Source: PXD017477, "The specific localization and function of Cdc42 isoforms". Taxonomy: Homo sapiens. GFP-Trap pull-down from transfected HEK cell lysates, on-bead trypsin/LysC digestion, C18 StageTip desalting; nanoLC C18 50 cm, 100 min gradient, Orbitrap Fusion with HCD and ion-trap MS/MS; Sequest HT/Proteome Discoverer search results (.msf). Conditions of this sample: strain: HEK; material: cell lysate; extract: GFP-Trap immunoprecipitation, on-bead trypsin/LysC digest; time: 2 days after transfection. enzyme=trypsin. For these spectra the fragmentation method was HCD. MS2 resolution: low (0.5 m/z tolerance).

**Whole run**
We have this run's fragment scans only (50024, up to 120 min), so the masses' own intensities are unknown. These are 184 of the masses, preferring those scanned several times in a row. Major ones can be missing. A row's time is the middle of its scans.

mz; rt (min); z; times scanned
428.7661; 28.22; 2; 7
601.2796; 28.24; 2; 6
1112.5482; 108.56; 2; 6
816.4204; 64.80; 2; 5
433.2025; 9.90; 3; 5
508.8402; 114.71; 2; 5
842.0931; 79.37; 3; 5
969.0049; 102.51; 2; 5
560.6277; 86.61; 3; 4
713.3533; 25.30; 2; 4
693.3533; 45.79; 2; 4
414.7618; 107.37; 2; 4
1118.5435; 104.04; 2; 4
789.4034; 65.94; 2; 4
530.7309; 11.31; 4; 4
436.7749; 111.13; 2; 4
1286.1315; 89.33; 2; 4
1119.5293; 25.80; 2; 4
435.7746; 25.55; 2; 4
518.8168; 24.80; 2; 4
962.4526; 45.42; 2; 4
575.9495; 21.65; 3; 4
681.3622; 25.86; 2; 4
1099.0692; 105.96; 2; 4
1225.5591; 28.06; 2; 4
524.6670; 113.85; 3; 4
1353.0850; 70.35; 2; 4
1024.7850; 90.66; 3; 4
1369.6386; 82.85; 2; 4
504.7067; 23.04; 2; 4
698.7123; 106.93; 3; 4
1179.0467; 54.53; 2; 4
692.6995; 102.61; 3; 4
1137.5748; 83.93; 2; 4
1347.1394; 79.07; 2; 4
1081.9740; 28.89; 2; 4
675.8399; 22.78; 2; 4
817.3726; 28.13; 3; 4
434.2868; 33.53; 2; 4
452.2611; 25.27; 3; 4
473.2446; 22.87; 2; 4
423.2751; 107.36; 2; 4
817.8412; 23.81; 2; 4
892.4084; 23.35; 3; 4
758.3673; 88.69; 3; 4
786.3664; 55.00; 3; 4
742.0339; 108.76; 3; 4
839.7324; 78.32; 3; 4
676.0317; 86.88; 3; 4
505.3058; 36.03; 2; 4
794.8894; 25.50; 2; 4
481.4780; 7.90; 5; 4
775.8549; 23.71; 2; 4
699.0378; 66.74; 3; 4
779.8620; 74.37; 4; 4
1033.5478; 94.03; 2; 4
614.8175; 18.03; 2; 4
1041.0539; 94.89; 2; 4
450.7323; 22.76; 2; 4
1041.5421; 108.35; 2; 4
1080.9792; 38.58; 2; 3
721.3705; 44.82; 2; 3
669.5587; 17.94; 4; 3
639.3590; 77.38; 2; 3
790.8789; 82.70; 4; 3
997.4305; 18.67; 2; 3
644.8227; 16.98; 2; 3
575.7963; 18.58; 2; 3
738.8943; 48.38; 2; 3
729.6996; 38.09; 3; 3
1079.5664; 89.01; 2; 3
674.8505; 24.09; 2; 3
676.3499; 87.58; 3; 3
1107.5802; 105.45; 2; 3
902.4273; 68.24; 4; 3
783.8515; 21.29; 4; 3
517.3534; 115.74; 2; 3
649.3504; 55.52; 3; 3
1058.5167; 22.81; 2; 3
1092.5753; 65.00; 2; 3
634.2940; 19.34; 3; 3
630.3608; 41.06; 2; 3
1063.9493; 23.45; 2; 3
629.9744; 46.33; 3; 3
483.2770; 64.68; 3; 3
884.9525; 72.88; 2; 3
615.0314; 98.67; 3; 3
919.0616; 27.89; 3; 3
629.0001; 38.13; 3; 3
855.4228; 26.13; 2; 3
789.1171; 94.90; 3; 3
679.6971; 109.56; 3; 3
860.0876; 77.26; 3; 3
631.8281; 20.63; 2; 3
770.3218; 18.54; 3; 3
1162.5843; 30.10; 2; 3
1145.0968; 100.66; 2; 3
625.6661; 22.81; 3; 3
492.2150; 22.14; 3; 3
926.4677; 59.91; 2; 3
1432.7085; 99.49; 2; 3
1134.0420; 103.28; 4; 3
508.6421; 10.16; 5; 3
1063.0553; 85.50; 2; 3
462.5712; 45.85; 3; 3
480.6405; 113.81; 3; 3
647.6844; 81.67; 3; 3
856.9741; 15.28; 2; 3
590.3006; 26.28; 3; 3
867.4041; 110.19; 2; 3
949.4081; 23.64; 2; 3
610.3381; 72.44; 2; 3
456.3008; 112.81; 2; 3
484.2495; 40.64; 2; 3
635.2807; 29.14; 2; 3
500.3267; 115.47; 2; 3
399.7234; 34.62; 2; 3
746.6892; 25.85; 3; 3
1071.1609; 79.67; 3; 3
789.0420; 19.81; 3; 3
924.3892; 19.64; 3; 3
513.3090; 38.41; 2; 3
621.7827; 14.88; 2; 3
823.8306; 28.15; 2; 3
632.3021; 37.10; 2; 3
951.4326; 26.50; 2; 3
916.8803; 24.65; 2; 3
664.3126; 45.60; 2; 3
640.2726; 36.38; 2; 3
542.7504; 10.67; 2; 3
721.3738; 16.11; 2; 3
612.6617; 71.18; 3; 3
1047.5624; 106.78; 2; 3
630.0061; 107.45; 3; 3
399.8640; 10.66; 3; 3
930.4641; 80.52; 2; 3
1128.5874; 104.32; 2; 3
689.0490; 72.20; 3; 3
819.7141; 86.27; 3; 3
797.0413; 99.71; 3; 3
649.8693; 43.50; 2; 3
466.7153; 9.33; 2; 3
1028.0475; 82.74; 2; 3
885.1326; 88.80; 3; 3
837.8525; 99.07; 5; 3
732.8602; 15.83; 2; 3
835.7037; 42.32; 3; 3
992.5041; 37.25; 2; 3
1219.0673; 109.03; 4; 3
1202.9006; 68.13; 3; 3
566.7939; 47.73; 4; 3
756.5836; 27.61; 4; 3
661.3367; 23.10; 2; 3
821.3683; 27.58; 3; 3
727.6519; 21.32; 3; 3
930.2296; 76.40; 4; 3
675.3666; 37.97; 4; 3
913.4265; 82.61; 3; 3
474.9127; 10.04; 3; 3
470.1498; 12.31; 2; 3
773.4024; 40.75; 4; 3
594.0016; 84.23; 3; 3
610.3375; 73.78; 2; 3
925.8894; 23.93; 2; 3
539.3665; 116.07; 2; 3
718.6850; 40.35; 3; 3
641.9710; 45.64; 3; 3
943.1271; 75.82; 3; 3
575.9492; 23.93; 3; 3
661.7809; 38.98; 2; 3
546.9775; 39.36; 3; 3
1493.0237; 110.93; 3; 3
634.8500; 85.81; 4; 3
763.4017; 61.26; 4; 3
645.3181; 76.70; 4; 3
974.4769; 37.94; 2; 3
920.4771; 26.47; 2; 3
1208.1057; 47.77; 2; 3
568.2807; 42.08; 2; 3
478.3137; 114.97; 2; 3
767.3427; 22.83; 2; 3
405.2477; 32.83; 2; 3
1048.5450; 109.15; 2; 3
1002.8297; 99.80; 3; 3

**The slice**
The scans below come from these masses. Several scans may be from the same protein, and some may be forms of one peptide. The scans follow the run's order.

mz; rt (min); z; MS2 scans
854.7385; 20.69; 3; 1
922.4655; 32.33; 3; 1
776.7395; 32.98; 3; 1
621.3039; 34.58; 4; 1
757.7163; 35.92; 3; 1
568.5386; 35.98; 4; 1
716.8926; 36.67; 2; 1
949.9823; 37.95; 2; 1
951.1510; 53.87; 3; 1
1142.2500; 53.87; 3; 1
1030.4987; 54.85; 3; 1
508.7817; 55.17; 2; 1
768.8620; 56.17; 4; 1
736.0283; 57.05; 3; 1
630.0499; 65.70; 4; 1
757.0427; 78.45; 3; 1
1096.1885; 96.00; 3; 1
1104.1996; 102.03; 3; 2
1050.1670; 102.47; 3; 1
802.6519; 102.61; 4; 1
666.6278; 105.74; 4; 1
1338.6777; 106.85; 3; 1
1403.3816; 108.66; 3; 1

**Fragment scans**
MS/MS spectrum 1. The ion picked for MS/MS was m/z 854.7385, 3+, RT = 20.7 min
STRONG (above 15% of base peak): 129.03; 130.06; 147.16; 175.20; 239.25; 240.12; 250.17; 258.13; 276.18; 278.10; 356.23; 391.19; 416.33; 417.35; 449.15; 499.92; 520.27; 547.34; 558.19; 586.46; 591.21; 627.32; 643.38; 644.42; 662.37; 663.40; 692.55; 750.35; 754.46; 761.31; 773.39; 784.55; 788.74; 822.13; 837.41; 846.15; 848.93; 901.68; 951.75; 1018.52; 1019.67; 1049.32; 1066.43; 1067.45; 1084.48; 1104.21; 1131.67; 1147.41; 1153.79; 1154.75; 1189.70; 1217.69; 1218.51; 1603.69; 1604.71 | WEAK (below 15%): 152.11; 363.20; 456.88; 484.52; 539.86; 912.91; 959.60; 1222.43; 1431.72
Fragment annotation: b2(2+) 129.03, y1 175.20, b2-H2O 239.25, y2 276.18, b3 356.23, b8(2+) 416.33, y4 520.27, y5 591.21, y6 662.37, y6 13C 663.40, y7 761.31, precursor-H2O(3+) 848.93, b16(2+) 901.68, b9 959.60, y9 1018.52, y9 13C 1019.67, y20(2+) 1104.21, y10 1147.41, y21(2+) 1153.79, y22(2+) 1217.69, y14 1603.69, y14 13C 1604.71
Putative IDs:
1. KQVCGDSIKPEETEQEVAADETR | probable

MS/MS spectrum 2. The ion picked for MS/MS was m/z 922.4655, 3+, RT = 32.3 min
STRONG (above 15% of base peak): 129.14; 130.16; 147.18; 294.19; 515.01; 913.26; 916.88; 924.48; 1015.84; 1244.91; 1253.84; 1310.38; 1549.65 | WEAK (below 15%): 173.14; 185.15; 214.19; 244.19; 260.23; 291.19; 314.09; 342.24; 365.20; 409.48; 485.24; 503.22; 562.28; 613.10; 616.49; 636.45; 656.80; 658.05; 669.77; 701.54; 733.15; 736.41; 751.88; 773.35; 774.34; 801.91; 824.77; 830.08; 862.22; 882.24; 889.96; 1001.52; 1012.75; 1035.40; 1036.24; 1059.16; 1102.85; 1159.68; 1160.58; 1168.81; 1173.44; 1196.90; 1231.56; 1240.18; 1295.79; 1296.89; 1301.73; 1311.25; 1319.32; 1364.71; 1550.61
Fragment annotation: y1-H2O 129.14, y1-NH3 130.16, y1 147.18, b2 214.19, y2 260.23, b6(2+) 365.20, b9(2+) 515.01, y5 562.28, b12(2+) 658.05, b13(2+) or a6 701.54, y7 736.41, b15(2+) 801.91, precursor-H2O(3+) 916.88, b19(2+) 1015.84, y10 1035.40, b20(2+) 1059.16, b21(2+) 1102.85, b22(2+) 1159.68, b24-H2O(2+) 1244.91, b24(2+) 1253.84, b25(2+) 1310.38, y13 1364.71
Putative IDs:
1. GRVLFRPSDTANSSNQDALSSNTSLK | secure

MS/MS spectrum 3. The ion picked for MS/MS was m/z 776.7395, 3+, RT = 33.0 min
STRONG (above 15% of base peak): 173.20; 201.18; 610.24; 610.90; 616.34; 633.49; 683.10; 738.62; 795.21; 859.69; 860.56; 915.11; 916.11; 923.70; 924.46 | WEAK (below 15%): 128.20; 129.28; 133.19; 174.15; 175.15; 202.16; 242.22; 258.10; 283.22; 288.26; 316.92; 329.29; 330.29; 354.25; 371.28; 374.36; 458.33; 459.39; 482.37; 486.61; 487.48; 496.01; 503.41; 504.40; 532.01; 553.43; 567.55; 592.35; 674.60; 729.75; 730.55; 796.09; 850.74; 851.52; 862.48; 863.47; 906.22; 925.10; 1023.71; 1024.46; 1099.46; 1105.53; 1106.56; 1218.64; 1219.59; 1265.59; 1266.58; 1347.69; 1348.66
Fragment annotation: b3 283.22, b6 610.24, b14-H2O(2+) 729.75, b14(2+) 738.62, y6 or b8 795.21, y15-H2O(2+) 850.74, y15(2+) 859.69, y18(2+) 1023.71
Putative IDs:
1. GPKVDINAPDVDVRGPDWHLK | favoured

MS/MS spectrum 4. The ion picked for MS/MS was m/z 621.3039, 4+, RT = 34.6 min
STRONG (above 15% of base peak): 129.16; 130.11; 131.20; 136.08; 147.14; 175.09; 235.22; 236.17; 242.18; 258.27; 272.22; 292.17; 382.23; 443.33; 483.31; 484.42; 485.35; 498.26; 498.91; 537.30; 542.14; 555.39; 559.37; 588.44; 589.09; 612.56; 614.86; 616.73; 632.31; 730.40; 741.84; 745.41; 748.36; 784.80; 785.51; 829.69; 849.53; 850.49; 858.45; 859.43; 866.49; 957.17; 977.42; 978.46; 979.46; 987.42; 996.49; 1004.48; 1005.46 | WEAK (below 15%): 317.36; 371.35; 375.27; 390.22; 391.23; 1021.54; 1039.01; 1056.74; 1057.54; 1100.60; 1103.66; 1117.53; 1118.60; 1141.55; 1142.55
Fragment annotation: y1-H2O 129.16, imm(Y) 136.08, y1 147.14, b2 242.18, b3 371.35, y3 390.22, y4 537.30, y7 or b14(2+) 866.49, y15(2+) 957.17, y8-NH3 977.42, y17(2+) 1056.74, y9 1141.55, y9 13C 1142.55
Putative IDs:
1. IQEAKDVYKEHFQDDVFNEK | secure

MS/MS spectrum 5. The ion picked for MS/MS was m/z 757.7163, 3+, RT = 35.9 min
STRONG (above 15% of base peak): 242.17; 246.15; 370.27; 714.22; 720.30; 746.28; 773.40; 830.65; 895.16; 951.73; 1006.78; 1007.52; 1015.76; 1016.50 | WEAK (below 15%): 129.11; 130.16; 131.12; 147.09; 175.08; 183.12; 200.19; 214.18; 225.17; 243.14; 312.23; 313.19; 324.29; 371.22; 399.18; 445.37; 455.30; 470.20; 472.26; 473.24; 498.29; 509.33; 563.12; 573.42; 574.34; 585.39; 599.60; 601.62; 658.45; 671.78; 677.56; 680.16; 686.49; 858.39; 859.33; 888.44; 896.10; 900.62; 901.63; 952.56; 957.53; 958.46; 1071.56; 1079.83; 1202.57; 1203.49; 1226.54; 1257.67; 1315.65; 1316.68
Fragment annotation: y1 175.08, a2 214.18, b2-NH3 225.17, b2 242.17, y2 246.15, b3 370.27, b3 13C 371.22, y4 472.26, y4 13C 473.24, y5 573.42, y5 13C 574.34, b10(2+) 599.60, y17(3+) 677.56, y6 686.49, y18(3+) 720.30, y7 773.40, y14(2+) 830.65, y8 888.44, y15(2+) 895.16, b15(2+) 900.62, y16(2+) 951.73, y17(2+) 1015.76, y18(2+) 1079.83
Putative IDs:
1. IQQIEKDRGEWDSLTPEAR | secure

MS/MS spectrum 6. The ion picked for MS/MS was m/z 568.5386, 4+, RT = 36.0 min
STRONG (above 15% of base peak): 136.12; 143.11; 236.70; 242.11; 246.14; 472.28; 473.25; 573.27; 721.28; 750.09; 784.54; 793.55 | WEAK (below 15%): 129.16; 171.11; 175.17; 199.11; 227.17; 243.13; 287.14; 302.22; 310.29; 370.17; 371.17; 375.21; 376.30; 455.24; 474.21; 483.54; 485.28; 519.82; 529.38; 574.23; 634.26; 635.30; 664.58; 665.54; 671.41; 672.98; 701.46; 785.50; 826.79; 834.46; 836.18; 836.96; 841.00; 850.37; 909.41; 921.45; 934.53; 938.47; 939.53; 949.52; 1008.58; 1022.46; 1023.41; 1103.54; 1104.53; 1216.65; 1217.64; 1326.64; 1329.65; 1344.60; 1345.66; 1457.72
Same neutral mass as scan 5, in a different charge state and at about the same time. Recurring here: scan 5's b2, b3, y1, y2, y4 and y5.
Fragment annotation: y1 175.17, y4(2+) 236.70, b2 242.11, y2 246.14, y5(2+) 287.14, b3 370.17, y3 375.21, y4-NH3 or a4 455.24, y4 472.28, y4 13C 473.25, y5 573.27, y5 13C 574.23, b12(2+) 750.09, b13-H2O(2+) 784.54, b13(2+) 793.55, b14-H2O(2+) 841.00, b14(2+) 850.37
Putative IDs:
1. IQQIEKDRGEWDSLTPEAR | secure

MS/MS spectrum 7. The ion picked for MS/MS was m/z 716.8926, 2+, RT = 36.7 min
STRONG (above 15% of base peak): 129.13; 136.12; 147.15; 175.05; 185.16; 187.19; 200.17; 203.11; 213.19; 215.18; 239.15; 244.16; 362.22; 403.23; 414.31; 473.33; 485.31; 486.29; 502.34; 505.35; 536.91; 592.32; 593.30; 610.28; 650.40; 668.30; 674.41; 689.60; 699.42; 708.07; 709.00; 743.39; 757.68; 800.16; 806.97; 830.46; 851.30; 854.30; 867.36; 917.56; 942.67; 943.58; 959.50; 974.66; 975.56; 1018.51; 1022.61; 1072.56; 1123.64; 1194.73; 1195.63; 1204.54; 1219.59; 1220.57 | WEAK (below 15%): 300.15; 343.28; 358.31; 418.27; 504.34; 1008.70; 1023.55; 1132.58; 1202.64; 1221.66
Fragment annotation: no ion series assigned
Putative IDs: no confident match

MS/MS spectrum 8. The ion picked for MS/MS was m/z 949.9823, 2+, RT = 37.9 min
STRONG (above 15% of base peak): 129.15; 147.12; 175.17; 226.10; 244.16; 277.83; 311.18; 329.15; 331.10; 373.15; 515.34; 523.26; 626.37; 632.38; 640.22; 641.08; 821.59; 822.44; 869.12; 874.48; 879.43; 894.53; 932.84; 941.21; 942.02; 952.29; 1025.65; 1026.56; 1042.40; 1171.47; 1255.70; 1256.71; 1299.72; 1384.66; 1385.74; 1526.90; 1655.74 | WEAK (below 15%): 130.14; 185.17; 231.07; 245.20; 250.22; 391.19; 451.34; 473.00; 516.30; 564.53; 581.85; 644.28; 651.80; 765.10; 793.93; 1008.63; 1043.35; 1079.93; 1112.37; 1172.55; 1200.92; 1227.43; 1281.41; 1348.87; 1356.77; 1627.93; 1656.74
Fragment annotation: y1-H2O 129.15, y1 147.12, y2-H2O 226.10, y2 244.16, y3 331.10, b3 373.15, y5 515.34, y5 13C 516.30, y6-H2O 626.37, y6 644.28, y8 874.48, b8 894.53, precursor-H2O(2+) 941.21, b9 1025.65, b9 13C 1026.56, b11 1255.70, b11 13C 1256.71, b12 1384.66, b12 13C 1385.74, y14 1526.90, b15 1655.74, b15 13C 1656.74
Putative IDs:
1. SERPPTILMTEEPSSPK | secure

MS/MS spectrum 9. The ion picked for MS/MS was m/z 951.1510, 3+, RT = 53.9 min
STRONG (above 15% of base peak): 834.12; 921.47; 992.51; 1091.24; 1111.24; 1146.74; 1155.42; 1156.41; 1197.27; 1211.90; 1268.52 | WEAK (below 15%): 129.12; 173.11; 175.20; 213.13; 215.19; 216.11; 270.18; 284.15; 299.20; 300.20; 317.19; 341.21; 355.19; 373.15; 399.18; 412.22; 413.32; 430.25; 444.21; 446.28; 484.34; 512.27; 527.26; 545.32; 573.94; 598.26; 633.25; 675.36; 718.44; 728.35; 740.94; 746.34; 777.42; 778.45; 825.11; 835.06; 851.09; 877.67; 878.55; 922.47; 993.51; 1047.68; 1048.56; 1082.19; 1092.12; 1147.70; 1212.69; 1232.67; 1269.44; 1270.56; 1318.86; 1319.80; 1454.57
Fragment annotation: y1 175.20, b2 216.11, y5(2+) 284.15, y3-H2O or b3-H2O 299.20, y3 or b3 317.19, y6(2+) 341.21, b4-H2O or y4-H2O 412.22, y4 or b4 430.25, y7 777.42, y7 13C 778.45, y16(2+) 877.67, b18-H2O(2+) 921.47, y9 992.51, y9 13C 993.51, y20(2+) 1047.68, y21-H2O(2+) 1082.19, y21(2+) 1091.24, y22(2+) 1155.42, y23(2+) or b23(2+) 1211.90, y24(2+) or b24(2+) 1268.52, y25(2+) 1318.86
Putative IDs:
1. SQTIIQSGAVIDCEDKNGNTPLHIAAR | probable

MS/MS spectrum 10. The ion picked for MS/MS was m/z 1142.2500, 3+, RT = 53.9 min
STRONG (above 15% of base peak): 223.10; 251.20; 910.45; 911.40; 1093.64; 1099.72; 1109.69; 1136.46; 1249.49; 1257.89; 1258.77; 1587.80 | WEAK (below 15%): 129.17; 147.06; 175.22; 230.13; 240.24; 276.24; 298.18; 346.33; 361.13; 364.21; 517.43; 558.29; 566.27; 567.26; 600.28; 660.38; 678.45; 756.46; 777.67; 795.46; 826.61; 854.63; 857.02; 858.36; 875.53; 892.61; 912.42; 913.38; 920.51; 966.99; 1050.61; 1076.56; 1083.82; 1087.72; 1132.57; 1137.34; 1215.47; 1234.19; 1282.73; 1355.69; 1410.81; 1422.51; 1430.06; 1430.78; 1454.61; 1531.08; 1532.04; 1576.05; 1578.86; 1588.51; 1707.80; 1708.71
Fragment annotation: y1-H2O 129.17, y1 147.06, a2 223.10, b2 251.20, y2 276.24, b3-H2O 346.33, b3 364.21, y4 517.43, b5 566.27, y11(2+) 678.45, b7 795.46, b8 910.45, b8 13C 911.40, b27(3+) 1050.61, b28(3+) 1093.64, b19(2+) 1099.72, b21(2+) 1234.19, y21(2+) 1257.89, b22(2+) 1282.73, y11 1355.69, y24(2+) 1430.06, b25(2+) 1454.61, y26(2+) 1531.08, y27-H2O(2+) 1578.86, y27(2+) 1587.80
Putative IDs:
1. HLLSDQTDPFN(+0.98)RSPLTMDQIRPNTELKEK | uncertain
2. HLLSDQTDPFNRSPLTMDQIRPNTELKEK selected as M+1 | outside chance
A deamidated peptide is hard to tell from a heavier isotope of the unmodified one.

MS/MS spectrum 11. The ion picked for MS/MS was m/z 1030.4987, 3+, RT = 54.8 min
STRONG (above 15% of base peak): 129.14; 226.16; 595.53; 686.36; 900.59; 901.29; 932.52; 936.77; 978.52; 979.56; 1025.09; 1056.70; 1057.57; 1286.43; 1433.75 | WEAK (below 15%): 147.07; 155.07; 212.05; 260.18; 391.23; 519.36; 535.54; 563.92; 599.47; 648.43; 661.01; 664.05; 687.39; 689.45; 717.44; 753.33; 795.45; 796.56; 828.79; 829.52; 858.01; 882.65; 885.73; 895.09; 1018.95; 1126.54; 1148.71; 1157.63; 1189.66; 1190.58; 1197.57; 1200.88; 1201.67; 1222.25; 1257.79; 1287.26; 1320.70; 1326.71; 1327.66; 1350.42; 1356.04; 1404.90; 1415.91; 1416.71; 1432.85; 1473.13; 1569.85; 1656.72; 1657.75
Fragment annotation: y1-H2O 129.14, y1 147.07, b2 226.16, y2 260.18, y3 391.23, y4 519.36, y8(2+) 535.54, y9(2+) 563.92, b12(2+) 595.53, y10(2+) 599.47, y5 648.43, b13(2+) 661.01, y11(2+) 664.05, b7 689.45, b14(2+) 717.44, y6 795.45, y6 13C 796.56, y14(2+) 828.79, b24(3+) 858.01, b17(2+) 882.65, y15(2+) 885.73, b25(3+) 900.59, y7 932.52, y25(3+) 936.77, b10 978.52, b10 13C 979.56, y18(2+) 1056.70, y9 1126.54, y20(2+) 1157.63, b12 1189.66, y10 1197.57, y21(2+) 1200.88, y22(2+) 1257.79, b24(2+) 1286.43, b13 1320.70, y11 1326.71, y11 13C 1327.66, b25(2+) 1350.42, y24(2+) 1356.04, b26(2+) 1415.91, y26(2+) 1432.85, b14 1433.75, y13 1569.85, y14 1656.72, y14 13C 1657.75
Putative IDs:
1. KPGPPVLSSDPNMLSNEEAGHHFEQMLK | secure

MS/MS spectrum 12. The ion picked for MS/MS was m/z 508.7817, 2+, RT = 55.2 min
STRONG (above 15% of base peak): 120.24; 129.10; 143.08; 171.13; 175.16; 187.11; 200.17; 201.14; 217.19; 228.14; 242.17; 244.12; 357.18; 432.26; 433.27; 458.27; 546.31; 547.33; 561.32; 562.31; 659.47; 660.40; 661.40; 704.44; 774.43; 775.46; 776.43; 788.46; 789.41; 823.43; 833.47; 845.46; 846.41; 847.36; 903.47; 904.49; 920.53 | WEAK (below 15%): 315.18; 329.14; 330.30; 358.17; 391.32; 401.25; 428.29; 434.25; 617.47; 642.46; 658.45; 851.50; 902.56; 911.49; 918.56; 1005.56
Fragment annotation: a2 143.08, b2 171.13, y1 175.16, b3 242.17, a4 329.14, b4 357.18, b4 13C 358.17, a5 428.29, y4 458.27, y5 561.32, y5 13C 562.31, y6 660.40, y6 13C 661.40, y7 775.46, y7 13C 776.43, y9 903.47, y9 13C 904.49
Putative IDs:
1. LGADVCAVLR | probable

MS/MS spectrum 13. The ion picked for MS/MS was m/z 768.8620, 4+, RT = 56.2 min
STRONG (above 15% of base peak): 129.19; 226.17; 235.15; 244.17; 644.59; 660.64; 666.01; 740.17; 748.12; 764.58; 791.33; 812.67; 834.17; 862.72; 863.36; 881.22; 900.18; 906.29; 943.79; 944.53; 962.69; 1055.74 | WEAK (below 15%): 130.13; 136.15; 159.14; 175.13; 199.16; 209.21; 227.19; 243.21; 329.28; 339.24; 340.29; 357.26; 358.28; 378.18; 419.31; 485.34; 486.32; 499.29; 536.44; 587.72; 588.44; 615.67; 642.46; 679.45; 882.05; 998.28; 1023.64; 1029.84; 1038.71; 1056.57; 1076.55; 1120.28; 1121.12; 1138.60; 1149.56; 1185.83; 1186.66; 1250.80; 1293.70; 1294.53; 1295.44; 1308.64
Fragment annotation: imm(Y) 136.15, y1 175.13, b2-H2O 226.17, b2 244.17, a3 329.28, b3-H2O 339.24, b3 357.26, b3 13C 358.28, y3 419.31, b4 486.32, y12(3+) 499.29, y14(3+) 587.72, y10(2+) 615.67, y16(3+) 666.01, y11(2+) 679.45, y12(2+) 748.12, precursor-H2O(4+) 764.58, y13(2+) 812.67, y14(2+) 881.22, y23(3+) 943.79, b8-H2O 944.53, y15(2+) 962.69, y16(2+) 998.28, y17(2+) 1055.74, y18(2+) 1120.28, y19(2+) 1185.83
Putative IDs:
1. DKLESEMEDAYHEHQANLLRQDLMR selected as M+1 | favoured

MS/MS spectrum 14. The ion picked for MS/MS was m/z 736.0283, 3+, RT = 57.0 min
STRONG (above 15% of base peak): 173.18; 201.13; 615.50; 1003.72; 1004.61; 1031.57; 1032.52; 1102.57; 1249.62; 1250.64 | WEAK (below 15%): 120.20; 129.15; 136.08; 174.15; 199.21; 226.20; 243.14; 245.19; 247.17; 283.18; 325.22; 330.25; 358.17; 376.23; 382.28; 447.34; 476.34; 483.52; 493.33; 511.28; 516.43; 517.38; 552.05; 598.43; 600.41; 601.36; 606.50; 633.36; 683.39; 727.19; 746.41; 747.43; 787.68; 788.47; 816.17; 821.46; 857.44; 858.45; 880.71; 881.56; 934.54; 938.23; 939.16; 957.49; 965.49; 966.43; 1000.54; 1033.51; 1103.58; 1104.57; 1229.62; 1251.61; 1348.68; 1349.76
Fragment annotation: imm(F) 120.20, y1-H2O 129.15, a2 173.18, b2 201.13, y2-H2O 243.14, b4 447.34, y4 476.34, y9(2+) 516.43, y10(2+) 552.05, b6 633.36, y14(2+) 787.68, y15(2+) 816.17, y7 821.46, y16(2+) 880.71, y8 934.54, y17(2+) 938.23, b9 957.49, y18(2+) 1003.72, y9 1031.57, y9 13C 1032.52, y10 1102.57, y10 13C 1103.58, y11 1249.62, y11 13C 1250.64, y12 1348.68, y12 13C 1349.76
Putative IDs:
1. TVMDEGPQVFAPLSEESKNK | secure

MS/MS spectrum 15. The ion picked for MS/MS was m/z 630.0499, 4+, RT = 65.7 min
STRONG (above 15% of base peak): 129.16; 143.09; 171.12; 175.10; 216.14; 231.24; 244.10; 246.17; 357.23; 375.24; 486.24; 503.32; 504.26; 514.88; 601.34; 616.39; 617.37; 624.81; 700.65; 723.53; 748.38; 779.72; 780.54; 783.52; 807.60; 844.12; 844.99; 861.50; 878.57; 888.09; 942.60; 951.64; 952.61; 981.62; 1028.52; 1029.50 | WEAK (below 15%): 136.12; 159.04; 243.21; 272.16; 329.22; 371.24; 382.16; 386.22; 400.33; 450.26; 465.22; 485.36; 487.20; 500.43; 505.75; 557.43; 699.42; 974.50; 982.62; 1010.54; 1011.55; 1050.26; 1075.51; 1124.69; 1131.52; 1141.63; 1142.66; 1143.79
Fragment annotation: a2 143.09, b2 171.12, y1 175.10, a3 244.10, y2 246.17, b3 272.16, y3-H2O 357.23, y3 375.24, y4-H2O 485.36, y4-NH3 486.24, y4-NH3 13C 487.20, y4 503.32, y4 13C 504.26, y10(2+) 601.34, y5 616.39, y5 13C 617.37, y18(3+) 700.65, b13(2+) 723.53, b15(2+) 844.12, b16-H2O(2+) 878.57, b17(2+) 951.64, y17(2+) 981.62, y18(2+) 1050.26
Putative IDs:
1. VATFHDCEDAARELQSQIQEAR | probable

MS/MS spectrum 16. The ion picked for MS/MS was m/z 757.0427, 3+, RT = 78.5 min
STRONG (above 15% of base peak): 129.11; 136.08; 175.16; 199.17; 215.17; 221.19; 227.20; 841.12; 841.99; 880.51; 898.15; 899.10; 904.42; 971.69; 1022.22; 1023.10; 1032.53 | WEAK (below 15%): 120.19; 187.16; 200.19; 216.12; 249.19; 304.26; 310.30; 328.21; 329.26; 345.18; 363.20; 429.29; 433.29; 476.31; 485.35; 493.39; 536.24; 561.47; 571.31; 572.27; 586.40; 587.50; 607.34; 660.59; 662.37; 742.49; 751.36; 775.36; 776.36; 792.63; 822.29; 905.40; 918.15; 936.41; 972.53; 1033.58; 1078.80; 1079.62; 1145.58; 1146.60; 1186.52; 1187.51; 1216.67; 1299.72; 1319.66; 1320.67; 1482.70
Fragment annotation: imm(F) 120.19, imm(Y) 136.08, y1 175.16, a2 199.17, b2 227.20, y2 304.26, b3-H2O 310.30, b3 328.21, y3 433.29, b5-H2O 571.31, b5-NH3 572.27, y11(2+) 660.59, y5 662.37, precursor-H2O(3+) 751.36, y6 775.36, y13(2+) 792.63, y14(2+) 841.12, y15(2+) 898.15, y7 904.42, y7 13C 905.40, y16(2+) 971.69, y17(2+) 1022.22, y8 1032.53, y8 13C 1033.58, y18(2+) 1078.80, y9 1145.58, y9 13C 1146.60, y10 1216.67, y11 1319.66, y11 13C 1320.67, y12 1482.70
Putative IDs:
1. LLTFNPTYCALKELNDEER | probable

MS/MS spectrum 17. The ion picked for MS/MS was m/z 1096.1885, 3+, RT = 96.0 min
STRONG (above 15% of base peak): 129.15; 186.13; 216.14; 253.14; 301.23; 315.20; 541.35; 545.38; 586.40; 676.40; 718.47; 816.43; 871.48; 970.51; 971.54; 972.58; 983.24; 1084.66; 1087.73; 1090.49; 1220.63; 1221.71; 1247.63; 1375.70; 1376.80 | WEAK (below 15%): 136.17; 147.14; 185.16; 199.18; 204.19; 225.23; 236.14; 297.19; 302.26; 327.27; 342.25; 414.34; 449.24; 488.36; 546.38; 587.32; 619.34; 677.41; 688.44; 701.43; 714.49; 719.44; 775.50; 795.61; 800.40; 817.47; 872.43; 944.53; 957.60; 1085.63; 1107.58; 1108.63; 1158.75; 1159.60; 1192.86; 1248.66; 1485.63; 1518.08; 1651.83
Fragment annotation: y1-H2O 129.15, y1 147.14, y2-H2O 186.13, y2 204.19, a2 225.23, b2 253.14, y3 301.23, y4 414.34, y12(2+) 688.44, b6 701.43, b7 800.40, b8 871.48, b8 13C 872.43, b9 970.51, precursor-H2O(3+) 1090.49, b22(2+) 1192.86, y12 1375.70, y12 13C 1376.80, y28(2+) 1518.08
Putative IDs:
1. DHPFGFVAVPTKNPDGTMNLMNWECAIPGK | probable

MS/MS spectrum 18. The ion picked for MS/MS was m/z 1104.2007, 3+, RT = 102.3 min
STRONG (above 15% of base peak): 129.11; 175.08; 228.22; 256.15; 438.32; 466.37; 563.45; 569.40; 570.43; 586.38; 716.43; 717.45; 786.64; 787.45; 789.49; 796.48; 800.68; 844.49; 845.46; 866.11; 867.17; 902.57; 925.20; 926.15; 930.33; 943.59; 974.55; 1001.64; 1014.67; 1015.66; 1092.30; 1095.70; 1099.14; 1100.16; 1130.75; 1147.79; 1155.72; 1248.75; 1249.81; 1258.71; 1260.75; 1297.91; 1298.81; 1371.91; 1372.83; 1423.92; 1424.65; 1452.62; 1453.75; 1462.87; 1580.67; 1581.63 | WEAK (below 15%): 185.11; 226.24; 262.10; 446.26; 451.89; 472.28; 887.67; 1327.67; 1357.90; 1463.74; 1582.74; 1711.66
Fragment annotation: no ion series assigned
Putative IDs: no reliable match

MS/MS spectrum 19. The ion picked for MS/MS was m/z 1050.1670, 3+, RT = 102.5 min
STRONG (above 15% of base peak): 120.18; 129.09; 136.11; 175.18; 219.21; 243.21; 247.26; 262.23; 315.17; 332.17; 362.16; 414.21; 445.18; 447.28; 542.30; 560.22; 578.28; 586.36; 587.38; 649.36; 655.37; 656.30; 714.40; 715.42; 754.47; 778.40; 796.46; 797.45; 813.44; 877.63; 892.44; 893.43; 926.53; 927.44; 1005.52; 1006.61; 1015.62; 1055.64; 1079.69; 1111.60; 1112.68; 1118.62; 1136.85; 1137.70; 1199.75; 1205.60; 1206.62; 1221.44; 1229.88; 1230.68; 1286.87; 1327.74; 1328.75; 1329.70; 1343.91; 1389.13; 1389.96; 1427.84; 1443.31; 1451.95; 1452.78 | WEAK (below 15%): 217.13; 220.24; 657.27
Fragment annotation: imm(F) 120.18, imm(Y) 136.11, y1 175.18, a2 219.21, b2 247.26, y2 262.23, b3 362.16, b4-H2O 445.18, y4 447.28, y14(3+) 542.30, b5 578.28, y6 649.36, y7 778.40, y15(2+) 877.63, y8 892.44, y8 13C 893.43, y9 1005.52, y9 13C 1006.61, y17(2+) 1015.62, y18(2+) 1079.69, y10 1118.62, y19(2+) 1136.85, y11 1205.60, y11 13C 1206.62, y20(2+) 1229.88, y22(2+) 1343.91, y24(2+) 1451.95
Putative IDs:
1. FVDTDIWNQYLEYQQSLLNESDGKSR | secure

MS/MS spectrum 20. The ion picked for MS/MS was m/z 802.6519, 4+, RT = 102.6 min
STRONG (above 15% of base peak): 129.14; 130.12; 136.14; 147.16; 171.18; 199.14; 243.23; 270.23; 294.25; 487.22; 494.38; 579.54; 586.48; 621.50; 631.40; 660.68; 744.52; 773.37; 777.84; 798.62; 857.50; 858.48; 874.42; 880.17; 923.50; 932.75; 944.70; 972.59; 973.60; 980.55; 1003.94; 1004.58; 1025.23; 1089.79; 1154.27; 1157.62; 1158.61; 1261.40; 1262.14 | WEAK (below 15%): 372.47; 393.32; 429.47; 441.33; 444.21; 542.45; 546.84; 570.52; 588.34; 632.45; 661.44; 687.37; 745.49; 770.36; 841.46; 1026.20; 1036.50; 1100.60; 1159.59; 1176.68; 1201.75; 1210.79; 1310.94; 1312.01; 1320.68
Fragment annotation: y1-H2O 129.14, imm(Y) 136.14, y1 147.16, a2 171.18, b2 199.14, b3 270.23, y2 294.25, y3 393.32, y7(2+) 429.47, b5 441.33, y4 494.38, y10(2+) 579.54, b6 588.34, y5 631.40, y5 13C 632.45, b7 687.37, y6 744.52, y6 13C 745.49, y22(3+) 841.46, y7 857.50, y23(3+) 874.42, b17(2+) 880.17, y24(3+) or y16-H2O(2+) 923.50, y16(2+) 932.75, b18(2+) 944.70, y8 972.59, y8 13C 973.60, y26(3+) 980.55, y27(3+) 1003.94, y18(2+) 1025.23, y28(3+) 1036.50, y19(2+) 1089.79, y9 1100.60, y20(2+) 1154.27, y10 1157.62, y10 13C 1158.61, y21-H2O(2+) 1201.75, y21(2+) 1210.79, y22(2+) 1261.40, y23(2+) 1310.94, y11 1320.68
Putative IDs:
1. TPAGNFVTLEEGKGDLEEYGQDLLHTVFK | secure

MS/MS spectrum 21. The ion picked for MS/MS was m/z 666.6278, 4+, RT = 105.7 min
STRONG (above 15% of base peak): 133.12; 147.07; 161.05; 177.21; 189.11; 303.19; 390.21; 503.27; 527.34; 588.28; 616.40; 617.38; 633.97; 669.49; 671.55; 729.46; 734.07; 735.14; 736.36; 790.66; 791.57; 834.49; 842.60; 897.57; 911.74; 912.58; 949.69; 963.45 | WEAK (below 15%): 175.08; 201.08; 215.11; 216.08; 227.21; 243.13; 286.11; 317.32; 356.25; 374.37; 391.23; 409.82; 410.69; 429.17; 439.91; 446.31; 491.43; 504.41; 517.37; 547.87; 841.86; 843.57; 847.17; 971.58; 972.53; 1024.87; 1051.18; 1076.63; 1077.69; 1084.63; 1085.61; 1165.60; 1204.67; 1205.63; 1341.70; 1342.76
Fragment annotation: y1 175.08, y3-NH3 286.11, y3 303.19, b7(2+) 374.37, y4 390.21, y4 13C 391.23, b8(2+) 409.82, b9(2+) 491.43, y5 503.27, y5 13C 504.41, b15(3+) 527.34, b10(2+) 547.87, b5-NH3 588.28, y6 616.40, y6 13C 617.38, b12(2+) 633.97, b13(2+) 669.49, y7 729.46, b14(2+) 734.07, b15(2+) 790.66, y16(2+) 841.86, y8 842.60, y8 13C 843.57, b16(2+) 847.17, b17(2+) 911.74, b9-H2O 963.45, y9 971.58, b19(2+) 1024.87, b10-H2O 1076.63, y10 1084.63, y10 13C 1085.61
Putative IDs:
1. RTPLHAAAYLGDAEIIELLILSGAR | secure

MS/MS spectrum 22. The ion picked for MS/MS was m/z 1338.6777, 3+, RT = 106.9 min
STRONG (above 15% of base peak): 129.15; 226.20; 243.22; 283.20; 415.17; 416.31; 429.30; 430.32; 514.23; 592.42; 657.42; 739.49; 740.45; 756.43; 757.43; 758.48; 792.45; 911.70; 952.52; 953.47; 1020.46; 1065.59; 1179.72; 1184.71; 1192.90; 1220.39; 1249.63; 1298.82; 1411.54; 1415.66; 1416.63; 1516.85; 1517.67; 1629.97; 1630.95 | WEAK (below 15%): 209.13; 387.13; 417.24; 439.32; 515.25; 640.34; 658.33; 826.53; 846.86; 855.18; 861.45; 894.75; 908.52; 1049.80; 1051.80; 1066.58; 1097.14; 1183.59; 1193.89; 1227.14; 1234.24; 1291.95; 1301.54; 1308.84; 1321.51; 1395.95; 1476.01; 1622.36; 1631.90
Fragment annotation: y1-H2O 129.15, b2-NH3 226.20, b2 243.22, y4 429.30, y4 13C 430.32, y5 or y10(2+) 592.42, b6-NH3 640.34, b6 657.42, b6 13C 658.33, b7-NH3 739.49, b7-NH3 13C 740.45, b7 756.43, y7 792.45, b16(2+) 855.18, y16(2+) 894.75, b17(2+) 911.70, b9 952.52, y9 1020.46, b19(2+) 1049.80, b10 1065.59, b10 13C 1066.58, y19(2+) 1097.14, y10 1183.59, b23(2+) 1249.63, b12 1308.84, y12 1415.66, y12 13C 1416.63, y13 1516.85, y13 13C 1517.67, y29(2+) 1629.97
Putative IDs:
1. KNPFGLVPVLENSQGQLIYESAITCEYLDEAYPGKK | probable

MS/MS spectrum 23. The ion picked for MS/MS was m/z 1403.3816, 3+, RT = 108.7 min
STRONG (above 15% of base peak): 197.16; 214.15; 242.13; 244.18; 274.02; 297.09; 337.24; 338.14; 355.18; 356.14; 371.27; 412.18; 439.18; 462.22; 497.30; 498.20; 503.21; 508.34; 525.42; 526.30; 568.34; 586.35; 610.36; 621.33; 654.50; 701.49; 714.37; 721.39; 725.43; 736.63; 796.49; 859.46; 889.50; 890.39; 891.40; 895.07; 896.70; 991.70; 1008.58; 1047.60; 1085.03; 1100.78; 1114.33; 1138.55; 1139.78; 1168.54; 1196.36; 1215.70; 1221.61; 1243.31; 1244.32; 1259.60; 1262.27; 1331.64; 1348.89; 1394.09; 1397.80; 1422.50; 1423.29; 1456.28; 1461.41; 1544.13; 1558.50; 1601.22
Fragment annotation: a2 214.15, b2 242.13, b3-H2O 337.24, b3-NH3 338.14, b3 355.18, b3 13C 356.14, y6(2+) 412.18, y3 439.18, a5 497.30, b5-NH3 508.34, b5 525.42, y4 568.34, a6 610.36, b6-NH3 621.33, y14(2+) 890.39, y25(3+) or b9-NH3 991.70, b9 1008.58, y8-H2O 1047.60, y19(2+) 1138.55, y9 1168.54, y20(2+) 1196.36, y10 1331.64, y24(2+) 1422.50, y26(2+) 1544.13
Putative IDs:
1. QILLGIQELLNEPNIQDPAQAEAYTIYCQNRVEYEK selected as M+1 | uncertain
2. QILLGIQELLN[+0.9840]EPNIQDPAQAEAYTIYCQNRVEYEK | outside chance
3. QILLGIQELLNEPN[+0.9840]IQDPAQAEAYTIYCQNRVEYEK | outside chance
A deamidated peptide is hard to tell from a heavier isotope of the unmodified one.

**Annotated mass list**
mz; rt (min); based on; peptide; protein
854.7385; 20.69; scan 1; KQVCGDSIKPEETEQEVAADETR; TOE1
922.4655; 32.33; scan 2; GRVLFRPSDTANSSNQDALSSNTSLK; MMGT1
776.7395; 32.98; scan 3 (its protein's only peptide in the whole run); GPKVDINAPDVDVRGPDWHLK (uncertain); AHNAK, if the peptide is right (rests on one peptide)
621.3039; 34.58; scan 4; IQEAKDVYKEHFQDDVFNEK; NAMPT
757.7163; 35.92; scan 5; IQQIEKDRGEWDSLTPEAR; UBE4A
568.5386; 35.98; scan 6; IQQIEKDRGEWDSLTPEAR; UBE4A
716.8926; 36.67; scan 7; unassigned; -
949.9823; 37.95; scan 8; SERPPTILMTEEPSSPK; CARMIL1
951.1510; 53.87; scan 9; SQTIIQSGAVIDCEDKNGNTPLHIAAR; ANKRD28
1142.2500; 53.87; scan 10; HLLSDQTDPFN(+0.98)RSPLTMDQIRPNTELKEK (only a guess); UBE4A, if the peptide is right
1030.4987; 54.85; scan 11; KPGPPVLSSDPNMLSNEEAGHHFEQMLK; NUP155
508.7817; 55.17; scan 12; LGADVCAVLR; PMVK
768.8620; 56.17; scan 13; DKLESEMEDAYHEHQANLLRQDLMR selected as M+1 (uncertain); SFPQ, if the peptide is right
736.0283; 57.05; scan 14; TVMDEGPQVFAPLSEESKNK; ZW10
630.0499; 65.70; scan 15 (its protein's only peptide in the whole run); VATFHDCEDAARELQSQIQEAR; DPM3 (rests on one peptide)
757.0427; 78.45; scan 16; LLTFNPTYCALKELNDEER; UBE4A
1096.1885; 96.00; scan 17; DHPFGFVAVPTKNPDGTMNLMNWECAIPGK; UBE2I
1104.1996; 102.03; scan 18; unassigned; -
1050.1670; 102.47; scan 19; FVDTDIWNQYLEYQQSLLNESDGKSR; ARMT1
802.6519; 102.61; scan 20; TPAGNFVTLEEGKGDLEEYGQDLLHTVFK; NAMPT
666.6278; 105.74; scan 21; RTPLHAAAYLGDAEIIELLILSGAR; ANKRD28
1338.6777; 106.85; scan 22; KNPFGLVPVLENSQGQLIYESAITCEYLDEAYPGKK; GSTO1
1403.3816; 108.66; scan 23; QILLGIQELLNEPNIQDPAQAEAYTIYCQNRVEYEK selected as M+1 (uncertain); UBE2I

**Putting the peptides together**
- Scans 4 and 20: 2 peptides of Nicotinamide phosphoribosyltransferase (NAMPT, P43490). These scans cover residues 80-99 and 435-463 of its 491 residues.
- Scans 5, 6 and 16: 2 peptides of Ubiquitin conjugation factor E4 A (UBE4A, Q14139). These scans cover residues 457-475 and 811-829 of its 1066 residues. Scan 10 may belong here too.
- Scans 9 and 21: 2 peptides of Serine/threonine-protein phosphatase 6 regulatory ankyrin repeat subunit A (ANKRD28, O15084). These scans cover residues 42-66 and 322-348 of its 1053 residues.
- Scans 17 and 23: 2 peptides of SUMO-conjugating enzyme UBC9 (UBE2I, P63279). These scans cover residues 19-48 and 111-146 of its 158 residues.